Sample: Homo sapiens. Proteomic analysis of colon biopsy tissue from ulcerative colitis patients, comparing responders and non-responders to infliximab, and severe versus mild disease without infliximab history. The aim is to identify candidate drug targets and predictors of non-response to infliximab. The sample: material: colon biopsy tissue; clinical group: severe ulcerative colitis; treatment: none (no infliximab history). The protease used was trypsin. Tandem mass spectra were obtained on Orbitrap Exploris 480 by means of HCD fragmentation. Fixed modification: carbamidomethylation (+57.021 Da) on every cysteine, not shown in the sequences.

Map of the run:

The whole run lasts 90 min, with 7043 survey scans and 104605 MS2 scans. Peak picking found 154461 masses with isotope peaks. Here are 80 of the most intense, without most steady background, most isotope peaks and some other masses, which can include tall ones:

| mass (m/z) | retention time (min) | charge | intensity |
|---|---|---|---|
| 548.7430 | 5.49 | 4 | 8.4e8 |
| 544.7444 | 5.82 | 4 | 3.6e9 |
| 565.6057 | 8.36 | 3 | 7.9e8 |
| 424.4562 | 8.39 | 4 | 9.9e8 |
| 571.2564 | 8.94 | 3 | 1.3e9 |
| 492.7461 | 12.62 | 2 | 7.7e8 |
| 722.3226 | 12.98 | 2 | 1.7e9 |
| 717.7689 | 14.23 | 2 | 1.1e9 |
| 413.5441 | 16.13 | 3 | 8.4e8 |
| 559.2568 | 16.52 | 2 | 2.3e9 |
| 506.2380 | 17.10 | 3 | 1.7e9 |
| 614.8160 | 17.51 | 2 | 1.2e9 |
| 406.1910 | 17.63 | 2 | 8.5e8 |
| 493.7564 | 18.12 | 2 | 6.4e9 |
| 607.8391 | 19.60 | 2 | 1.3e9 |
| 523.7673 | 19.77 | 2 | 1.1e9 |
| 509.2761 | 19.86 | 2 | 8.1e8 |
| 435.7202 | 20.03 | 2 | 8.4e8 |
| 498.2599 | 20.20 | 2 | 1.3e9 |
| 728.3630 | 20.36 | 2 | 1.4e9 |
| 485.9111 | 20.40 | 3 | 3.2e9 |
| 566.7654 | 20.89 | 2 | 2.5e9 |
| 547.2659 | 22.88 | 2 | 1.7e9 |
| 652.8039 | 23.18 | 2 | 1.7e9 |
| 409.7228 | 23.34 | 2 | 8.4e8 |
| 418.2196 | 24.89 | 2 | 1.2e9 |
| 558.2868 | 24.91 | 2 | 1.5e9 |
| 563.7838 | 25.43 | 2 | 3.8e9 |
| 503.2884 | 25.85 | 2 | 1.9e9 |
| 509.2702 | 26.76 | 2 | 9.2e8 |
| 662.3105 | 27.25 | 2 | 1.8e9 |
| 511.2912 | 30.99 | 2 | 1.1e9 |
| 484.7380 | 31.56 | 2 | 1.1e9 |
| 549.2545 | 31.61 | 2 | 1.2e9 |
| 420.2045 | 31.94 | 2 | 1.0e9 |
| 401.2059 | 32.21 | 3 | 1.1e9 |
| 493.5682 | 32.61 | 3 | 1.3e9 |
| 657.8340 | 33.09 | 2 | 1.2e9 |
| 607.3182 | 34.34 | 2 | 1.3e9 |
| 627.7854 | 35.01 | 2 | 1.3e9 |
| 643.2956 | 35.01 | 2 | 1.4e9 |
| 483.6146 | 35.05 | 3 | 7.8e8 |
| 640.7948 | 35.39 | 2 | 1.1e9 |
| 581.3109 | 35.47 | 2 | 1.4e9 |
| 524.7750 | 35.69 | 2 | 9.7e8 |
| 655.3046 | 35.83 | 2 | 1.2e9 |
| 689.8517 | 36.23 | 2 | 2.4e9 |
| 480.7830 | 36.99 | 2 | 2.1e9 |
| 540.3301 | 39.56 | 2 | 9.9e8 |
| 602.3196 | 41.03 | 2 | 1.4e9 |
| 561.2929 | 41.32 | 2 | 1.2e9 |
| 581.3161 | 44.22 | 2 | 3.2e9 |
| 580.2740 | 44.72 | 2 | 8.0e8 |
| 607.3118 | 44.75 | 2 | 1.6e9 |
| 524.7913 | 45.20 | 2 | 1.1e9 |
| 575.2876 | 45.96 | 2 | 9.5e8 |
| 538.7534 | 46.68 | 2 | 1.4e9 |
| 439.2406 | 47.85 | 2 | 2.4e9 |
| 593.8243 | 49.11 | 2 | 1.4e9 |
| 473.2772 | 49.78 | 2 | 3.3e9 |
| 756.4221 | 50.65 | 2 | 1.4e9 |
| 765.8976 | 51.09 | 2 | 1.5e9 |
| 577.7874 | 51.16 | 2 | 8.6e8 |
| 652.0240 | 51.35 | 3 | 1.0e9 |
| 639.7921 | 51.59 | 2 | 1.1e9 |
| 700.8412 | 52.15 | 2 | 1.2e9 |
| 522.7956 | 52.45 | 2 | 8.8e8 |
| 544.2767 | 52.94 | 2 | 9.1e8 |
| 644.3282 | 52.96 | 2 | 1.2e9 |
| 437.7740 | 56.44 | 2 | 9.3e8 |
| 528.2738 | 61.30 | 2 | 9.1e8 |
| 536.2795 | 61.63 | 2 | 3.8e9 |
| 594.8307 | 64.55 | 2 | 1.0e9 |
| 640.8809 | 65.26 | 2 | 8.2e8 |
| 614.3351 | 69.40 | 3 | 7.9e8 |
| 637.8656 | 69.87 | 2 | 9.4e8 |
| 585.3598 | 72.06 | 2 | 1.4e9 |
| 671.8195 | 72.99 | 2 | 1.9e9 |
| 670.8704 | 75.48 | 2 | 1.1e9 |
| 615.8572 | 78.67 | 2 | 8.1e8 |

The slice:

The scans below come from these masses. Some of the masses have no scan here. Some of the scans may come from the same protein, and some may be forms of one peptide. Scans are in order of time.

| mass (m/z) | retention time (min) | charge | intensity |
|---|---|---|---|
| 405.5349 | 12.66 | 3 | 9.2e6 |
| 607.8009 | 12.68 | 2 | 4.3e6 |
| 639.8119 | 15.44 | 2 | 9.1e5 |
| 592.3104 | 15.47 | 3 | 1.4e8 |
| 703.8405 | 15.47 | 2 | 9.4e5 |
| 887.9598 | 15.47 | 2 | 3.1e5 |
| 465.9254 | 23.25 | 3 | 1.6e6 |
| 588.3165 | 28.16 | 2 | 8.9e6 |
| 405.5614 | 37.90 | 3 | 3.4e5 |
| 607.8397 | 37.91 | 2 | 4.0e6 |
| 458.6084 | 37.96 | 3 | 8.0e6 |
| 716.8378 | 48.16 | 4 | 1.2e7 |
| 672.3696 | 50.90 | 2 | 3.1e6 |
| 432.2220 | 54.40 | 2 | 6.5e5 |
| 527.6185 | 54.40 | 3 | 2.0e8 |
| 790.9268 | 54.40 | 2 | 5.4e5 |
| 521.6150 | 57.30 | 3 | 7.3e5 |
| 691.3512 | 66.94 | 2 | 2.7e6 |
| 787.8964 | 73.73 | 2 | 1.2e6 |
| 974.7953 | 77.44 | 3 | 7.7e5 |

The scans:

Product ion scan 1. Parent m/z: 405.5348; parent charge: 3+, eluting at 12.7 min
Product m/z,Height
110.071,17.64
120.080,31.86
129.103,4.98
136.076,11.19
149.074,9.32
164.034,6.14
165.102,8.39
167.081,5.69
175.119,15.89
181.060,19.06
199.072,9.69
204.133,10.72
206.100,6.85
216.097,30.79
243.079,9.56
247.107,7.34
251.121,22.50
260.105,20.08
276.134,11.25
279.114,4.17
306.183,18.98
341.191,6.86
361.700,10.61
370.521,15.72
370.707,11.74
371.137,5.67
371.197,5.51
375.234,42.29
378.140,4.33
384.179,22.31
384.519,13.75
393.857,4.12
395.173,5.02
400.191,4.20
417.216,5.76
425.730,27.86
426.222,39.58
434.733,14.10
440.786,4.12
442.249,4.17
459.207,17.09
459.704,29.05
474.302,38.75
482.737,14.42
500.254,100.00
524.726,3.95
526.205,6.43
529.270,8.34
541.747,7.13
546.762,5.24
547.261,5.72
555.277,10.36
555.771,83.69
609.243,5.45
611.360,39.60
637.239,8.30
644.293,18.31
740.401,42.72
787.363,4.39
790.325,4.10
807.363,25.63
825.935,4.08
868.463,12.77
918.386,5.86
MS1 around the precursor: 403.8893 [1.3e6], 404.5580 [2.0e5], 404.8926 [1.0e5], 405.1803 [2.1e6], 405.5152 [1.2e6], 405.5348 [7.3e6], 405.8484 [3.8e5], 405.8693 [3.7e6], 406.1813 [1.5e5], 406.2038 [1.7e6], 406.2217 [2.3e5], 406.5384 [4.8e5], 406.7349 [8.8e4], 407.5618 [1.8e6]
Proposed sequence: SQMQEHVSLR
Confidence: 0.99
Matched peaks:
ion	m/z
immonium H	110.071
y1	175.119
b2-NH3	199.072
b2	216.097
internal QM	260.105
y5 2+	306.183
y6-H2O 2+	361.700
y6 2+	370.707
y3	375.234
y7-H2O 2+	425.730
y7-NH3 2+	426.222
y7 2+	434.733
y4	474.302
y8 2+	500.254
internal MQEH	526.205
y9-H2O 2+	555.277
y9-NH3 2+	555.771
y5	611.360
y6	740.401
y7	868.463

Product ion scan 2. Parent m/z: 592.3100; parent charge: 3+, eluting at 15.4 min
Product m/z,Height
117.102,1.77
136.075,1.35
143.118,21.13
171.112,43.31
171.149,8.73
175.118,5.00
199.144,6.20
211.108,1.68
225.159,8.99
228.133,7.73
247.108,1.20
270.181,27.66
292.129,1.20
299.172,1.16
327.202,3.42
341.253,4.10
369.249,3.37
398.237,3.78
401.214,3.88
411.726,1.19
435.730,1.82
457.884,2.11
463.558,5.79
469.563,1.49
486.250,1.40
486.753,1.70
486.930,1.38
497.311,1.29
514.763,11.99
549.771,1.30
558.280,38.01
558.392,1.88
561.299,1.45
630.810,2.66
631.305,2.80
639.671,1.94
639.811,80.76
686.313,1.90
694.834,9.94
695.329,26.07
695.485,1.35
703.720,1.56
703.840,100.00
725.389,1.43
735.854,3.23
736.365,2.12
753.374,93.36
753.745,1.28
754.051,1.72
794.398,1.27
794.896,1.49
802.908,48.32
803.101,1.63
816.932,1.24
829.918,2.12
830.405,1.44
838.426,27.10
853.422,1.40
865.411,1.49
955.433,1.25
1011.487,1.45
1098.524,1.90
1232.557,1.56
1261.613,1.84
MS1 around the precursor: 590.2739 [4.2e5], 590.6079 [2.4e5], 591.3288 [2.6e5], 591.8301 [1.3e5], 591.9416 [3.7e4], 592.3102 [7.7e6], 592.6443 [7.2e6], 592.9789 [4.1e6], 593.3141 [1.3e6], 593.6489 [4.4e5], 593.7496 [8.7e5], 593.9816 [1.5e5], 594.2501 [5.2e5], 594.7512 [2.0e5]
Proposed sequence: VAVVQYSGTGQQRPER
Confidence: 0.99
Matched peaks:
ion	m/z
immonium Y	136.075
a2	143.118
b2	171.112
internal VV-CO	171.149
y1	175.118
internal VV	199.144
internal VQ	228.133
b3	270.181
internal QY	292.129
internal VVQ	327.202
a4	341.253
b4	369.249
internal AVVQ	398.237
y3	401.214
y7 2+	435.730
y8 2+	486.250
y8 2+ iso1	486.753
b5	497.311
y9 2+	514.763
y10-NH3 2+	549.771
y10 2+	558.280
y11-H2O 2+	630.810
y11 2+	639.811
y12-H2O 2+	694.834
y12-NH3 2+	695.329
y12 2+	703.840
y13 2+	753.374
y14-NH3 2+	794.398
y14-NH3 2+ iso1	794.896
y14 2+	802.908
y15-NH3 2+	829.918
y15 2+	838.426
y7-NH3	853.422
y9-NH3	1011.487
y10-NH3	1098.524

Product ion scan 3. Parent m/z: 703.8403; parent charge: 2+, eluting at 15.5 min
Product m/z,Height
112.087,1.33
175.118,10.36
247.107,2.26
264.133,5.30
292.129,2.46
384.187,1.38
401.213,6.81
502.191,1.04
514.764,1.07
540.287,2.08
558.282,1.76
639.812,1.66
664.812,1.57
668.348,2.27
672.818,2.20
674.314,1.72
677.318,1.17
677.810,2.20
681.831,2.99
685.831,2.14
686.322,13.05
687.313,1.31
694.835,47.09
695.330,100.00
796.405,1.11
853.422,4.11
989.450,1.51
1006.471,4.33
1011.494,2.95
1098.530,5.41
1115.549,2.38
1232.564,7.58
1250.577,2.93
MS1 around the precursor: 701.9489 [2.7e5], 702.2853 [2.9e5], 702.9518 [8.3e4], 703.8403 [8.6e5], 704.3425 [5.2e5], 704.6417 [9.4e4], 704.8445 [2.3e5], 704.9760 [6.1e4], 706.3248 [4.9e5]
Compared with scan 2, this peptide measures about 368.24 Da lighter. The two peak together, so the shorter may have broken off the longer in the ion source. Recurring here: that scan's y1, y3, y9 2+, y10 2+ and y11 2+.
Proposed sequence: QYSGTGQQRPER
Confidence: 0.90
Matched peaks:
ion	m/z
immonium R-NH3	112.087
y1	175.118
a2	264.133
b2	292.129
y3-NH3	384.187
y3	401.213
y9 2+	514.764
y4-NH3	540.287
y10 2+	558.282
y11 2+	639.812
y5-NH3	668.348
p-H2O 2+	694.835
p-NH3 2+	695.330
y6-NH3	796.405
y7-NH3	853.422
b9-NH3	989.450
b9	1006.471
y9-NH3	1011.494
y10-NH3	1098.530
y10	1115.549
b11	1232.564

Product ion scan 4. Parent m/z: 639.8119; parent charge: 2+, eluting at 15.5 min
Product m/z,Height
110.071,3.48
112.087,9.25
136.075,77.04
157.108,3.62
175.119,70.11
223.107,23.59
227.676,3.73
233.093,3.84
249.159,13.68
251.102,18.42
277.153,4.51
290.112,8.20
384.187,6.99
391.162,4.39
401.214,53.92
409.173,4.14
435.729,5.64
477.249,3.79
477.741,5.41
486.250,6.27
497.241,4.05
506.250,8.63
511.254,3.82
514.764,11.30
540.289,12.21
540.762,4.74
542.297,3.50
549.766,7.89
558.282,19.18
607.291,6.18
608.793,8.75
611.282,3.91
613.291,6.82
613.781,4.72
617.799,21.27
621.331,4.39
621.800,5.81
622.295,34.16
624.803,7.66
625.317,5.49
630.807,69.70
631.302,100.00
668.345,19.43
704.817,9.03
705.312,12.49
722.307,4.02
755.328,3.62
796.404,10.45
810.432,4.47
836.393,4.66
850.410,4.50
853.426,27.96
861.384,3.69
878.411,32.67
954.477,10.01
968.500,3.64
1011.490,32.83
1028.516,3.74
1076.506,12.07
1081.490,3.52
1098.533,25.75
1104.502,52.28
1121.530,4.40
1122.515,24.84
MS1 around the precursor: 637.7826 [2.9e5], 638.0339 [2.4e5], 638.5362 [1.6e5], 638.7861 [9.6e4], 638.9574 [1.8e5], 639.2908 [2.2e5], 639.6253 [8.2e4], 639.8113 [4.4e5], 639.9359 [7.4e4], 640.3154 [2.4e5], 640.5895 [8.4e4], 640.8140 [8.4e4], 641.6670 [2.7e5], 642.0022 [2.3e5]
Against scan 3, the neutral mass is about 128.06 Da lighter. The peaks in common include scan 3's y1, y3, y9 2+ and y10 2+. Shifted by that mass: that scan's b9 to 878.411 (b8 here), b11 to 1104.502 (b10 here).
Proposed sequence: YSGTGQQRPER
Confidence: 0.99
Matched peaks:
ion	m/z
immonium R-NH3	112.087
immonium Y	136.075
y1-H2O	157.108
y1	175.119
a2	223.107
b2-H2O	233.093
b2	251.102
b3-H2O	290.112
y3-NH3	384.187
b4-H2O	391.162
y3	401.214
b4	409.173
y7 2+	435.729
y8-H2O 2+	477.249
y8-NH3 2+	477.741
y8 2+	486.250
y9-NH3 2+	506.250
y9 2+	514.764
y4-NH3	540.289
y10-NH3 2+	549.766
y10 2+	558.282
p-H2O 2+	630.807
p-NH3 2+	631.302
y5-NH3	668.345
b7	722.307
y6-NH3	796.404
a8	850.410
y7-NH3	853.426
b8-NH3	861.384
b8	878.411
y8-NH3	954.477
y9-NH3	1011.490
y9	1028.516
a10	1076.506
y10-NH3	1098.533
b10	1104.502

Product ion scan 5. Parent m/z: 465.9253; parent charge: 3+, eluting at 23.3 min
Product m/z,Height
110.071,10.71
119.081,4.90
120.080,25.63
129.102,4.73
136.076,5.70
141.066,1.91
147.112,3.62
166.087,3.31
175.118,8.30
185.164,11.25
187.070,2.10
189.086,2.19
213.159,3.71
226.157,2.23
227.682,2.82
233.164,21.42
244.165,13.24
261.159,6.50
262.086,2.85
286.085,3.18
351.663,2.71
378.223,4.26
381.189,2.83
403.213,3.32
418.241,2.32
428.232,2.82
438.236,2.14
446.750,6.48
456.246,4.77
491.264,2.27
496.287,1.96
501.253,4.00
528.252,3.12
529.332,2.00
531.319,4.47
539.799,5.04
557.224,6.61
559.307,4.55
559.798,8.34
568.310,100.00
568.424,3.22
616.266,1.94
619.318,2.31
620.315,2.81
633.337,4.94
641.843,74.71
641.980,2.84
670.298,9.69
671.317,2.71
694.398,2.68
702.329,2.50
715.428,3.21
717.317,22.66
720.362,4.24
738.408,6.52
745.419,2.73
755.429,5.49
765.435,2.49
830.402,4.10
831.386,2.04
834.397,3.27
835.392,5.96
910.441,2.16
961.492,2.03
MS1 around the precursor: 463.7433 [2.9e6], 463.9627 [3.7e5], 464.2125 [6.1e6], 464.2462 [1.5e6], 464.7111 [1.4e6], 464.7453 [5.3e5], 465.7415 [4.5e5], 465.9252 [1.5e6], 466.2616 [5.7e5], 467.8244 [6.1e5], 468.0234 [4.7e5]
Proposed sequence: IFGSVHPVRPMR
Confidence: 0.99
Matched peaks:
ion	m/z
immonium H	110.071
immonium F	120.080
y1	175.118
a2	233.164
b2	261.159
y6 2+	378.223
internal GSVH	381.189
y3	403.213
y11 3+	428.232
y7-NH3 2+	438.236
y7 2+	446.750
y8 2+	496.287
y9 2+	539.799
y4	559.307
y10-NH3 2+	559.798
y10 2+	568.310
y11-NH3 2+	633.337
y11 2+	641.843
y6-NH3	738.408
y6	755.429

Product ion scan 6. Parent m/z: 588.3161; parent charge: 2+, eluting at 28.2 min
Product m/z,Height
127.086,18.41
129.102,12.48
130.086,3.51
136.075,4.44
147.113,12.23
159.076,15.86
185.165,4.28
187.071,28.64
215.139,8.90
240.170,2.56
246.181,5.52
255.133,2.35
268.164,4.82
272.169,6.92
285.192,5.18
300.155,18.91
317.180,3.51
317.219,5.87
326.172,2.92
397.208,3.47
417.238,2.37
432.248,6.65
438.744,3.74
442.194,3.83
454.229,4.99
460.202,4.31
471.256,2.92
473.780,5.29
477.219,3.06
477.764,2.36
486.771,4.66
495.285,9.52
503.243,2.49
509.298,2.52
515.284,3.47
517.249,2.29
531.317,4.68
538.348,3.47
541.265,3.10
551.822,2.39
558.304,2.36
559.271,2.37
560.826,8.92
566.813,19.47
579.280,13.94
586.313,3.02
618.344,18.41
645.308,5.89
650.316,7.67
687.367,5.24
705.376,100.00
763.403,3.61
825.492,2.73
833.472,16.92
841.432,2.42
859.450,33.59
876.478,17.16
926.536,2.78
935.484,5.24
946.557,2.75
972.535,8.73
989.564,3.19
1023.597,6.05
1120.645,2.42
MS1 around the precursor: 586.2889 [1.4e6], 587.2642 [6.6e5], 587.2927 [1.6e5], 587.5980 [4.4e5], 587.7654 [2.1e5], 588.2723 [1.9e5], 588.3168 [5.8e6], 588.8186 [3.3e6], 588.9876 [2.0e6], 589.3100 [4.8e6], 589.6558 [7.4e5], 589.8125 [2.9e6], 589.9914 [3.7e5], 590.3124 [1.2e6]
Proposed sequence: DALK(carb)SSVDAVK
Confidence: 0.90
Matched peaks:
ion	m/z
y1-H2O	129.102
y1-NH3	130.086
y1	147.113
a2	159.076
b2	187.071
y2	246.181
internal LK(carb)	285.192
b3	300.155
y3	317.219
y4	432.248
y8 2+	438.744
b4-NH3	454.229
b4	471.256
y9-NH3 2+	486.771
y9 2+	495.285
y5	531.317
b5-NH3	541.265
y6	618.344
y7-H2O	687.367
y7	705.376
y8-NH3	859.450
y8	876.478
y9-NH3	972.535
y9	989.564

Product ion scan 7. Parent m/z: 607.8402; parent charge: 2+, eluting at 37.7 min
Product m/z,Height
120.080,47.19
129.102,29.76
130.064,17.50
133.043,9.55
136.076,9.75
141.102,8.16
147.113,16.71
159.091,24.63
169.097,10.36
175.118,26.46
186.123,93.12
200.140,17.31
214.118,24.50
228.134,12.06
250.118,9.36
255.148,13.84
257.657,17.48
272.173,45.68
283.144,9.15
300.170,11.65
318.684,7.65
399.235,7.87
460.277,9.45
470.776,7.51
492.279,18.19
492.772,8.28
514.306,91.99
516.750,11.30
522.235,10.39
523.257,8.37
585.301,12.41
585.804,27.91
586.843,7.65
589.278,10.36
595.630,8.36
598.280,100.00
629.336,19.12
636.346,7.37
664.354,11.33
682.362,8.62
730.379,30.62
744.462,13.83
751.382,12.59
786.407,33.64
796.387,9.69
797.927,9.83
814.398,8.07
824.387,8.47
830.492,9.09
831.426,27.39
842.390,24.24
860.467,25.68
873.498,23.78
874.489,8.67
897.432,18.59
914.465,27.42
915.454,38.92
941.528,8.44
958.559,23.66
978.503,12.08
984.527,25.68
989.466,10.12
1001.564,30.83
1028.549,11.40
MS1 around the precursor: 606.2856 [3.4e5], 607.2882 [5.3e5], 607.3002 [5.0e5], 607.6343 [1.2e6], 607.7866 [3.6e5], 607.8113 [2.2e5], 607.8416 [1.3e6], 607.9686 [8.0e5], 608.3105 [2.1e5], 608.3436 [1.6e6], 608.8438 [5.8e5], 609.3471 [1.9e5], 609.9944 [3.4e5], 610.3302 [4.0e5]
Proposed sequence: NVQELK(carb)EAIK
Confidence: 0.90
Matched peaks:
ion	m/z
y1-H2O	129.102
y1	147.113
a2	186.123
b2	214.118
y4	460.277
y8-H2O 2+	492.279
y8-NH3 2+	492.772
y6	744.462
y7	873.498
y8-NH3	984.527
y8	1001.564

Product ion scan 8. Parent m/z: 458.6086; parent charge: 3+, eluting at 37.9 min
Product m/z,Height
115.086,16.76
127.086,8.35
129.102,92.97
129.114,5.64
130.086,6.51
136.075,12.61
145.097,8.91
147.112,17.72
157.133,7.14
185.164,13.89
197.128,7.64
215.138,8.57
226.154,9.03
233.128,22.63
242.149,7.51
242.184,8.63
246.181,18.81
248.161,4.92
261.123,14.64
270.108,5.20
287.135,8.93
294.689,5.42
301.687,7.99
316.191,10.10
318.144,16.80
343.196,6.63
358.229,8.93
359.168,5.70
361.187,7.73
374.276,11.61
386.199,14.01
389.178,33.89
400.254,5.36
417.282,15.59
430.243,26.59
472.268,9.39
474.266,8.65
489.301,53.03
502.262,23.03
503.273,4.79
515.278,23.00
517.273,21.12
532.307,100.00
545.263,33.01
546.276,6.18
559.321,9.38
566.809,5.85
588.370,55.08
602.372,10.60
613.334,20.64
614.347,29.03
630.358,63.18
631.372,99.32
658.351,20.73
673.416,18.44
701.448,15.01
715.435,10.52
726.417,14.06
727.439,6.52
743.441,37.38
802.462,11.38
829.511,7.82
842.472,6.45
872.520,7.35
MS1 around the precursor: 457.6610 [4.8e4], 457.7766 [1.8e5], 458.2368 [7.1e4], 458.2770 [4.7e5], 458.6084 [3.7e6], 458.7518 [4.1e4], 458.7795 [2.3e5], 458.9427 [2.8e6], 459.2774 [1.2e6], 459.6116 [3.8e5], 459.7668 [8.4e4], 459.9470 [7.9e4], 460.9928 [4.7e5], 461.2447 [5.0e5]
Proposed sequence: LKPYGALVDK(carb)VK
Confidence: 0.90
Matched peaks:
ion	m/z
y1-H2O	129.102
y1-NH3	130.086
immonium Y	136.075
y1	147.112
internal KP	226.154
internal PY-CO	233.128
internal GAL	242.149
b2	242.184
y2	246.181
internal PY	261.123
internal DK(carb)	287.135
y5 2+	316.191
internal PYG	318.144
internal VDK(carb)	386.199
internal PYGA	389.178
y3-NH3	400.254
y3	417.282
internal PYGAL	502.262
y4-NH3	515.278
y4	532.307
b5	559.321
b6-NH3	613.334
b6	630.358
y5	631.372
b7-NH3	726.417
y6-NH3	727.439
b7	743.441
y8	872.520

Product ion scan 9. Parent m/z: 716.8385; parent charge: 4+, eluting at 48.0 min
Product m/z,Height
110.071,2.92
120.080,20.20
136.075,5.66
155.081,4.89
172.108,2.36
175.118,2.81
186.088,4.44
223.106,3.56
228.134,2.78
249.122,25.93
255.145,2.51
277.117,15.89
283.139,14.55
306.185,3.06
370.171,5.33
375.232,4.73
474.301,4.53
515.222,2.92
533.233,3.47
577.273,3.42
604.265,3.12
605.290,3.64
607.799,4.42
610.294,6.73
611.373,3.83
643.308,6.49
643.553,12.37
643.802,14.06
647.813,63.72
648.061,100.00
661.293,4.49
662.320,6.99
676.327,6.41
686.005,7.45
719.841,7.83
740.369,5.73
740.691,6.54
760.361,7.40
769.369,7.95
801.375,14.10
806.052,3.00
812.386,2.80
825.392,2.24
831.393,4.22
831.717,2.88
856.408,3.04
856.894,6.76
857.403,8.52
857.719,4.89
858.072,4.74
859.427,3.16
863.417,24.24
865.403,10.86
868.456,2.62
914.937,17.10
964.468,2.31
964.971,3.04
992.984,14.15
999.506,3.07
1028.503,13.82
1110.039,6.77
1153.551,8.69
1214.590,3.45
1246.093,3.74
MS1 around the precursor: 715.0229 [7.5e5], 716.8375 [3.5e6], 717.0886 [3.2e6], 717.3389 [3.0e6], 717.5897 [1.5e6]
Compared with scan 1, the neutral mass is about 1649.74 Da heavier. The peaks in common include that scan's y1, y3, y4, y5 2+ and y7.
Proposed sequence: FEPGQSYAGVVQYSHSQMQEHVSLR
Confidence: 0.99
Matched peaks:
ion	m/z
immonium H	110.071
immonium F	120.080
immonium Y	136.075
internal PG	155.081
y1	175.118
internal GQ	186.088
internal VQ	228.134
a2	249.122
b2	277.117
internal PGQ	283.139
y5 2+	306.185
internal PGQS	370.171
y3	375.232
y4	474.301
internal PGQSY	533.233
y14 3+	577.273
y10 2+	607.799
y15 3+	610.294
y16 3+	643.308
y23 4+	647.813
y23 4+ iso1	648.061
y17 3+	662.320
y11 2+	676.327
y18 3+	686.005
y12 2+	719.841
y20 3+	769.369
y13 2+	801.375
y14-H2O 2+	856.408
y14-NH3 2+	856.894
y14-NH3 2+ iso1	857.403
y23 3+	863.417
y14 2+	865.403
y7	868.456
y15 2+	914.937
y16 2+	964.468
y16 2+ iso1	964.971
y17 2+	992.984
y8	999.506
y18 2+	1028.503
y19 2+	1110.039
y20 2+	1153.551
y10	1214.590
y22 2+	1246.093

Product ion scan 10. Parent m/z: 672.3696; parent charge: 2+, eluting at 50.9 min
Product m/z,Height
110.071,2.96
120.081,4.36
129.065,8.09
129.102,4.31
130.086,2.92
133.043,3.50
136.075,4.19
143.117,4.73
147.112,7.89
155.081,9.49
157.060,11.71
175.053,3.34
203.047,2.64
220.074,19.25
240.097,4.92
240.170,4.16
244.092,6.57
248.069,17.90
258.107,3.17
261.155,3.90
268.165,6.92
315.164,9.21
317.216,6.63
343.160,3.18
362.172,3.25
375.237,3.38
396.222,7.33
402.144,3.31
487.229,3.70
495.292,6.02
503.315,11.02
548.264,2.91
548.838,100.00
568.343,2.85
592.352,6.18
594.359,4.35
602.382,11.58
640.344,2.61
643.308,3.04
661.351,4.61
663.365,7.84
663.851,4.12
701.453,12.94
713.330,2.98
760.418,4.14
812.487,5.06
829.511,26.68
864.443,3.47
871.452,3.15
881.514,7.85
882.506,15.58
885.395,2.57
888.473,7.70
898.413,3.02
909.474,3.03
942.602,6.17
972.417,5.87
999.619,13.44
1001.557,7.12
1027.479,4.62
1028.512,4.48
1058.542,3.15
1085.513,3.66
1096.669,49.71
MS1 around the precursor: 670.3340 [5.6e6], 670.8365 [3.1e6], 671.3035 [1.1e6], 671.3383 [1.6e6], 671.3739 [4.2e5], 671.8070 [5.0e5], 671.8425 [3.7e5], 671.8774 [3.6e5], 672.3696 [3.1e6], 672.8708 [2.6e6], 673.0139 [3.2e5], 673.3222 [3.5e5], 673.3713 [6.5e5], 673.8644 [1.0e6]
Proposed sequence: CSPGIQVVSVGIK
Confidence: 0.99
Matched peaks:
ion	m/z
y1-H2O	129.102
y1-NH3	130.086
a1	133.043
y1	147.112
internal PG	155.081
a2	220.074
b2	248.069
internal PGI	268.165
y3	317.216
internal PGIQ	396.222
b4	402.144
internal PGIQV	495.292
y5	503.315
y11 2+	548.838
y12 2+	592.352
internal PGIQVV	594.359
y6	602.382
p-H2O 2+	663.365
p-NH3 2+	663.851
y7	701.453
y8-NH3	812.487
y8	829.511
y9	942.602
y10	999.619
y11	1096.669

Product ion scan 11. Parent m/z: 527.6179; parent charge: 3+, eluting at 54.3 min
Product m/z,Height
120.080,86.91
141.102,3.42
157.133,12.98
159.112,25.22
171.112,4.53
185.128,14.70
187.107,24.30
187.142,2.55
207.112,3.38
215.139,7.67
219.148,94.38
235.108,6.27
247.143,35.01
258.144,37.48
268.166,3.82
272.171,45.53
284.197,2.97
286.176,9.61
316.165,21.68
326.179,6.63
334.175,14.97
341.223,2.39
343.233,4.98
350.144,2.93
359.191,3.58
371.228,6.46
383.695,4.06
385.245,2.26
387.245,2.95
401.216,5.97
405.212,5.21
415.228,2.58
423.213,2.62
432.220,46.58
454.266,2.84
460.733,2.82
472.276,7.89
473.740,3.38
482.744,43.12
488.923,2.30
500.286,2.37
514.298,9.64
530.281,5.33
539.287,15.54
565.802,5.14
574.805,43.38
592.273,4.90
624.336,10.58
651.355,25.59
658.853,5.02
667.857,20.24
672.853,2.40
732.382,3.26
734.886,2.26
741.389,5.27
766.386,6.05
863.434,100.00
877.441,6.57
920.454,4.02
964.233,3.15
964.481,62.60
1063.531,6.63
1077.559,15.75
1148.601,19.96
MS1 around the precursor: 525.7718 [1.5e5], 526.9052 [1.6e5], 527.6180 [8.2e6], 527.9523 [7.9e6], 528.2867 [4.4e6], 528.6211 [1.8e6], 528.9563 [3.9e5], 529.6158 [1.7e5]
Proposed sequence: VFSVAITPDHLEPR
Confidence: 0.99
Matched peaks:
ion	m/z
immonium F	120.080
internal AI-CO	157.133
internal SV-CO	159.112
internal VA	171.112
internal AI	185.128
internal SV	187.107
internal IT-CO	187.142
internal FS-CO	207.112
internal IT	215.139
a2	219.148
internal FS	235.108
b2	247.143
internal SVA	258.144
internal AIT-H2O	268.166
y2	272.171
internal VAI	284.197
internal AIT	286.176
b3-H2O	316.165
y5 2+	326.179
b3	334.175
internal PDH	350.144
internal SVAI	371.228
y6 2+	383.695
internal VAIT	385.245
y3	401.216
internal FSVA	405.212
b4-H2O	415.228
y7-H2O 2+	423.213
y7 2+	432.220
y8-H2O 2+	473.740
y8 2+	482.744
y4	514.298
y9-H2O 2+	530.281
y9 2+	539.287
y10-H2O 2+	565.802
y10 2+	574.805
internal PDHLE	592.273
y11 2+	624.336
y5	651.355
y12-H2O 2+	658.853
y12 2+	667.857
y13-H2O 2+	732.382
y13 2+	741.389
y6	766.386
y7	863.434
y8	964.481
y9	1077.559
y10	1148.601

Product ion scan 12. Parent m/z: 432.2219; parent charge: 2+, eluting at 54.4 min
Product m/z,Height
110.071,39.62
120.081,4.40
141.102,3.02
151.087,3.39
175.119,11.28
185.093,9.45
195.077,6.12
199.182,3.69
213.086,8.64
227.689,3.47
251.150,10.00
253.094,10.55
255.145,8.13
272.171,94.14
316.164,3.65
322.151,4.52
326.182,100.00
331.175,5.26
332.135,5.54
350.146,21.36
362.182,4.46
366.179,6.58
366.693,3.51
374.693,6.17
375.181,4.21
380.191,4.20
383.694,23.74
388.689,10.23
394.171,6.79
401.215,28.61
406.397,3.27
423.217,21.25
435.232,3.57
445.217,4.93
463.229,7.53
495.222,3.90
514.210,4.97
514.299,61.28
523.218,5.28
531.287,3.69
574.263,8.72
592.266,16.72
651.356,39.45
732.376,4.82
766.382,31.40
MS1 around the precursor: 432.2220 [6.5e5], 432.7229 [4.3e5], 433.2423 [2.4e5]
Compared with scan 11, the neutral mass is about 717.40 Da lighter. The two peak together, so the shorter may have broken off the longer in the ion source. The peaks in common include scan 11's y2, y3, y4, y5, y5 2+, y6 and y6 2+.
Proposed sequence: PDHLEPR
Confidence: 0.99
Matched peaks:
ion	m/z
immonium H	110.071
y1	175.119
a2	185.093
b2-H2O	195.077
b2	213.086
internal HL	251.150
internal DH	253.094
y2-NH3	255.145
y2	272.171
a3	322.151
y5 2+	326.182
b3-H2O	332.135
b3	350.146
internal HLE-H2O	362.182
internal DHL	366.179
y6-H2O 2+	374.693
y6-NH3 2+	375.181
internal HLE	380.191
y6 2+	383.694
y3	401.215
p-H2O 2+	423.217
a4	435.232
b4-H2O	445.217
b4	463.229
internal DHLE	495.222
y4	514.299
b5-H2O	574.263
b5	592.266
y5	651.356
y6	766.382

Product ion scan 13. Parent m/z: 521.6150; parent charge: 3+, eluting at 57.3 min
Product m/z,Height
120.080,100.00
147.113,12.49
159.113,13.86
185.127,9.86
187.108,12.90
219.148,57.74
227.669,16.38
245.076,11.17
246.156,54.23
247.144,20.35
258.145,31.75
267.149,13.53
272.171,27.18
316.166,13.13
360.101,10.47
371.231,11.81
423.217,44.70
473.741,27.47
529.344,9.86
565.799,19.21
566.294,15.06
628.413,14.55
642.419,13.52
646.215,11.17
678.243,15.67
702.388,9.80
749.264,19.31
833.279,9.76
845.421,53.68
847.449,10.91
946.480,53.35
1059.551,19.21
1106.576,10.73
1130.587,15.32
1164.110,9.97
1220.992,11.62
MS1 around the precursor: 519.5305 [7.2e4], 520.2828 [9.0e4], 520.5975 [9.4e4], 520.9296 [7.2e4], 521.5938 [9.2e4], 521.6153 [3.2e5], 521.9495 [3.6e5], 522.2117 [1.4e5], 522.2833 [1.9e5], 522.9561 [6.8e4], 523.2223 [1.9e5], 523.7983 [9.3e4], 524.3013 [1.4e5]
Proposed sequence: VFSVAITPD(-h2o)HLEPR
Confidence: 0.25
Other contenders: VFSVAITPDHLE(-h2o)PR (0.15)
Matched peaks, assuming the first:
ion	m/z
immonium F	120.080
internal SV-CO	159.113
internal AI	185.127
internal SV	187.108
a2	219.148
b2	247.144
internal SVA	258.145
y2	272.171
b3-H2O	316.166
internal SVAI	371.231
y7 2+	423.217
y8 2+	473.741
y10 2+	565.799
y7	845.421
y8	946.480
y9	1059.551
y10	1130.587

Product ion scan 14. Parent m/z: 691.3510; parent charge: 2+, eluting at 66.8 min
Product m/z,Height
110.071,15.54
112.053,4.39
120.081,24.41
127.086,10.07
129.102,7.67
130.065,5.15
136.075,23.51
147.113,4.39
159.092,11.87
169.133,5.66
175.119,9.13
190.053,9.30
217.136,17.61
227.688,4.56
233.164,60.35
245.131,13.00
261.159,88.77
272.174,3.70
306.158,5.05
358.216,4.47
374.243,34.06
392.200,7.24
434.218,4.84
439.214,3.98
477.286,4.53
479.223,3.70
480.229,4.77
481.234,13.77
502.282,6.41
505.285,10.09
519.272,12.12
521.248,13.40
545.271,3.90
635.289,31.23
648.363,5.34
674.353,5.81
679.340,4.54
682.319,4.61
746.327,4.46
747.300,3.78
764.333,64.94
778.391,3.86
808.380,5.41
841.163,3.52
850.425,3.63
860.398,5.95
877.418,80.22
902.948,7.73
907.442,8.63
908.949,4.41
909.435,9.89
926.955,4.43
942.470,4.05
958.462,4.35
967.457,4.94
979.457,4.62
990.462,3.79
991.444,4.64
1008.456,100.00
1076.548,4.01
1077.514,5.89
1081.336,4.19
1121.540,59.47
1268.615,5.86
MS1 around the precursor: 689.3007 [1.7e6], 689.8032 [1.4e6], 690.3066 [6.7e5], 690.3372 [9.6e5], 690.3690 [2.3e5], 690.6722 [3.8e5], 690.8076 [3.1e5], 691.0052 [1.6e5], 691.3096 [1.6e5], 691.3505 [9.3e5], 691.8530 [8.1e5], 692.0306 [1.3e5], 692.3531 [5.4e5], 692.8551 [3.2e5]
Proposed sequence: LFIMLENSQMR
Confidence: 0.99
Matched peaks:
ion	m/z
immonium F	120.081
y1	175.119
internal IM-CO	217.136
a2	233.164
internal IM	245.131
b2	261.159
y2	306.158
internal IML	358.216
b3	374.243
internal FIM	392.200
y3	434.218
y7 2+	439.214
a4	477.286
b4	505.285
y4	521.248
y5	635.289
y6-H2O	746.327
y6-NH3	747.300
y6	764.333
y7-NH3	860.398
y7	877.418
y8-H2O	990.462
y8-NH3	991.444
y8	1008.456
b9	1076.548
y9	1121.540
y10	1268.615

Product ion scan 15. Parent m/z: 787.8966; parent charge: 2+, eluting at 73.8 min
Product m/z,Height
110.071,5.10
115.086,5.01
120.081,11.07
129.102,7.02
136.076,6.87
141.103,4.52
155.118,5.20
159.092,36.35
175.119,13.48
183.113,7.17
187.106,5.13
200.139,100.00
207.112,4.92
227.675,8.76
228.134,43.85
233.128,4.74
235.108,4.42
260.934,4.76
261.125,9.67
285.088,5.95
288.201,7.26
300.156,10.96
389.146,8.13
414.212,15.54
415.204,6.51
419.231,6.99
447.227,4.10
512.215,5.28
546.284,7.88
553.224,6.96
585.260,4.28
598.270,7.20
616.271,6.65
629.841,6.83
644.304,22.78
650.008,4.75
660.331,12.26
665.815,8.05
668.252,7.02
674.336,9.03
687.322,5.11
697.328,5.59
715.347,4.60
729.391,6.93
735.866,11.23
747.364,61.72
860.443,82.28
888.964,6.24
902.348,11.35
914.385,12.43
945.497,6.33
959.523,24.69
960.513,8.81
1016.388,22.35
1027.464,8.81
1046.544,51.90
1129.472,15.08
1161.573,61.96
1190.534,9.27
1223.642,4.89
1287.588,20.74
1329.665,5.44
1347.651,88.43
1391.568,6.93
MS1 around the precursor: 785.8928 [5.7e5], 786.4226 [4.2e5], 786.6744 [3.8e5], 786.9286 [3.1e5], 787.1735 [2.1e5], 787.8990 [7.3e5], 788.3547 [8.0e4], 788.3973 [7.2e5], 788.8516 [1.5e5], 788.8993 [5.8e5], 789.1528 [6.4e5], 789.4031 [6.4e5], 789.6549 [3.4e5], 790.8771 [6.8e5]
Proposed sequence: NIWDSVLSNEEIR
Confidence: 0.99
Matched peaks:
ion	m/z
immonium W	159.092
y1	175.119
internal SV	187.106
a2	200.139
b2	228.134
y2	288.201
internal WDS	389.146
b3	414.212
b4-NH3	512.215
y4	546.284
b5-H2O	598.270
b5	616.271
y5	660.331
y11-NH3 2+	665.815
y11 2+	674.336
b6-H2O	697.328
b6	715.347
y6	747.364
y7	860.443
y8	959.523
y9	1046.544
y10	1161.573
b11	1287.588
y11	1347.651

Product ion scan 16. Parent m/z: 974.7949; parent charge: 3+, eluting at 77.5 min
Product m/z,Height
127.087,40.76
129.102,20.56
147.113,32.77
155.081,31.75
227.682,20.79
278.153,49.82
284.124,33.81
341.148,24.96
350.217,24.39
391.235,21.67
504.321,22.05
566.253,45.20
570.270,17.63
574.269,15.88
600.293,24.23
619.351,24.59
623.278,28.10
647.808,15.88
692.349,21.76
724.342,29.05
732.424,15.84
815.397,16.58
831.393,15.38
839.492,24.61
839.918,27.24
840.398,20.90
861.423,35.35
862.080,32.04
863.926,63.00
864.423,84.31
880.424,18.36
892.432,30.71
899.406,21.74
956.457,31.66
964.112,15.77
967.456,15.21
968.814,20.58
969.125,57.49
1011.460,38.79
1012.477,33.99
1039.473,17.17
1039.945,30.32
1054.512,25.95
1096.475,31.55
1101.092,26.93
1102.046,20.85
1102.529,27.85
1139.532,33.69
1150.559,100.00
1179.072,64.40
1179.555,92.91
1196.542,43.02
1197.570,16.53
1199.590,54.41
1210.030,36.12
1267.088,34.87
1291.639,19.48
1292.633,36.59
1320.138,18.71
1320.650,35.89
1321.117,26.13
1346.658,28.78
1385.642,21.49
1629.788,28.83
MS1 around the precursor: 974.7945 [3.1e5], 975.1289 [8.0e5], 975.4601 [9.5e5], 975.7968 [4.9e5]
Proposed sequence: GPEGPQGPPGHQGPPGPDECEILDIIMK
Confidence: 0.99
Matched peaks:
ion	m/z
a2	127.087
y1-H2O	129.102
y1	147.113
b2	155.081
y2	278.153
b3	284.124
b4	341.148
y3	391.235
y4	504.321
b6	566.253
b12 2+	570.270
y5	619.351
b7	623.278
b16 2+	724.342
y6	732.424
y14 2+	815.397
y15 2+	863.926
y15 2+ iso1	864.423
y25 3+	880.424
y16 2+	892.432
y17 2+	956.457
p-NH3 3+	969.125
b11	1011.460
y20 2+	1102.046
b12	1139.532
y21 2+	1150.559
y22 2+	1179.072
b13	1196.542
b24 2+	1210.030
y24 2+	1291.639
y25 2+	1320.138
y25 2+ iso1	1320.650
y14	1629.788

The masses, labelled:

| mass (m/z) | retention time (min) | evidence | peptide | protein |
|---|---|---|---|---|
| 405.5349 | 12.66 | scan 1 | SQMQEHVSLR | COL6A1 |
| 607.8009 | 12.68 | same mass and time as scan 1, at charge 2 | SQMQEHVSLR | COL6A1 |
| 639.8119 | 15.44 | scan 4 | YSGTGQQRPER | COL6A1 |
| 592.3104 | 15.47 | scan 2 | VAVVQYSGTGQQRPER | COL6A1 |
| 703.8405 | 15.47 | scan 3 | QYSGTGQQRPER | COL6A1 |
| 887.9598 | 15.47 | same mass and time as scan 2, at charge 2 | VAVVQYSGTGQQRPER | COL6A1 |
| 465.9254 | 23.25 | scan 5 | IFGSVHPVRPMR | PTX3 |
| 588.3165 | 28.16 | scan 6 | DALK(carb)SSVDAVK | COL6A1 |
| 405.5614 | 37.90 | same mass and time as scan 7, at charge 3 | NVQELK(carb)EAIK | COL6A1 |
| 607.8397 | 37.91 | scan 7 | NVQELK(carb)EAIK | COL6A1 |
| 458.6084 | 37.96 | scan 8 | LKPYGALVDK(carb)VK | COL6A1 |
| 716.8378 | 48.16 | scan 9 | FEPGQSYAGVVQYSHSQMQEHVSLR | COL6A1 |
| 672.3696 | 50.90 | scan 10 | CSPGIQVVSVGIK | COL6A1 |
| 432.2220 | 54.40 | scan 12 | PDHLEPR | COL6A1 |
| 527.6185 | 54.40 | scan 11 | VFSVAITPDHLEPR | COL6A1 |
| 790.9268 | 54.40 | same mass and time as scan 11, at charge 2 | VFSVAITPDHLEPR | COL6A1 |
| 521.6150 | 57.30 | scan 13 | VFSVAITPD(-h2o)HLEPR (only a guess) | COL6A1, if the peptide is right |
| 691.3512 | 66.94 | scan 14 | LFIMLENSQMR | PTX3 |
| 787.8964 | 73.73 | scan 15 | NIWDSVLSNEEIR | PTX3 |
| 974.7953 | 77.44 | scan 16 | GPEGPQGPPGHQGPPGPDECEILDIIMK | COL6A1 |

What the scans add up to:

- Scans 1, 2, 3, 4, 6, 7, 8, 9, 10, 11, 12 and 16: 12 peptides of Collagen alpha-1(VI) chain (COL6A1, P12109). These scans cover residues 52-63, 111-121, 186-199, 575-602, 653-677, 683-692, 745-757 and 873-888 of its 1028 residues. Scan 13 may belong here too.
- Scans 5, 14 and 15: 3 peptides of Pentraxin-related protein PTX3 (PTX3, P26022). These scans cover residues 59-69, 192-203 and 337-349 of its 381 residues.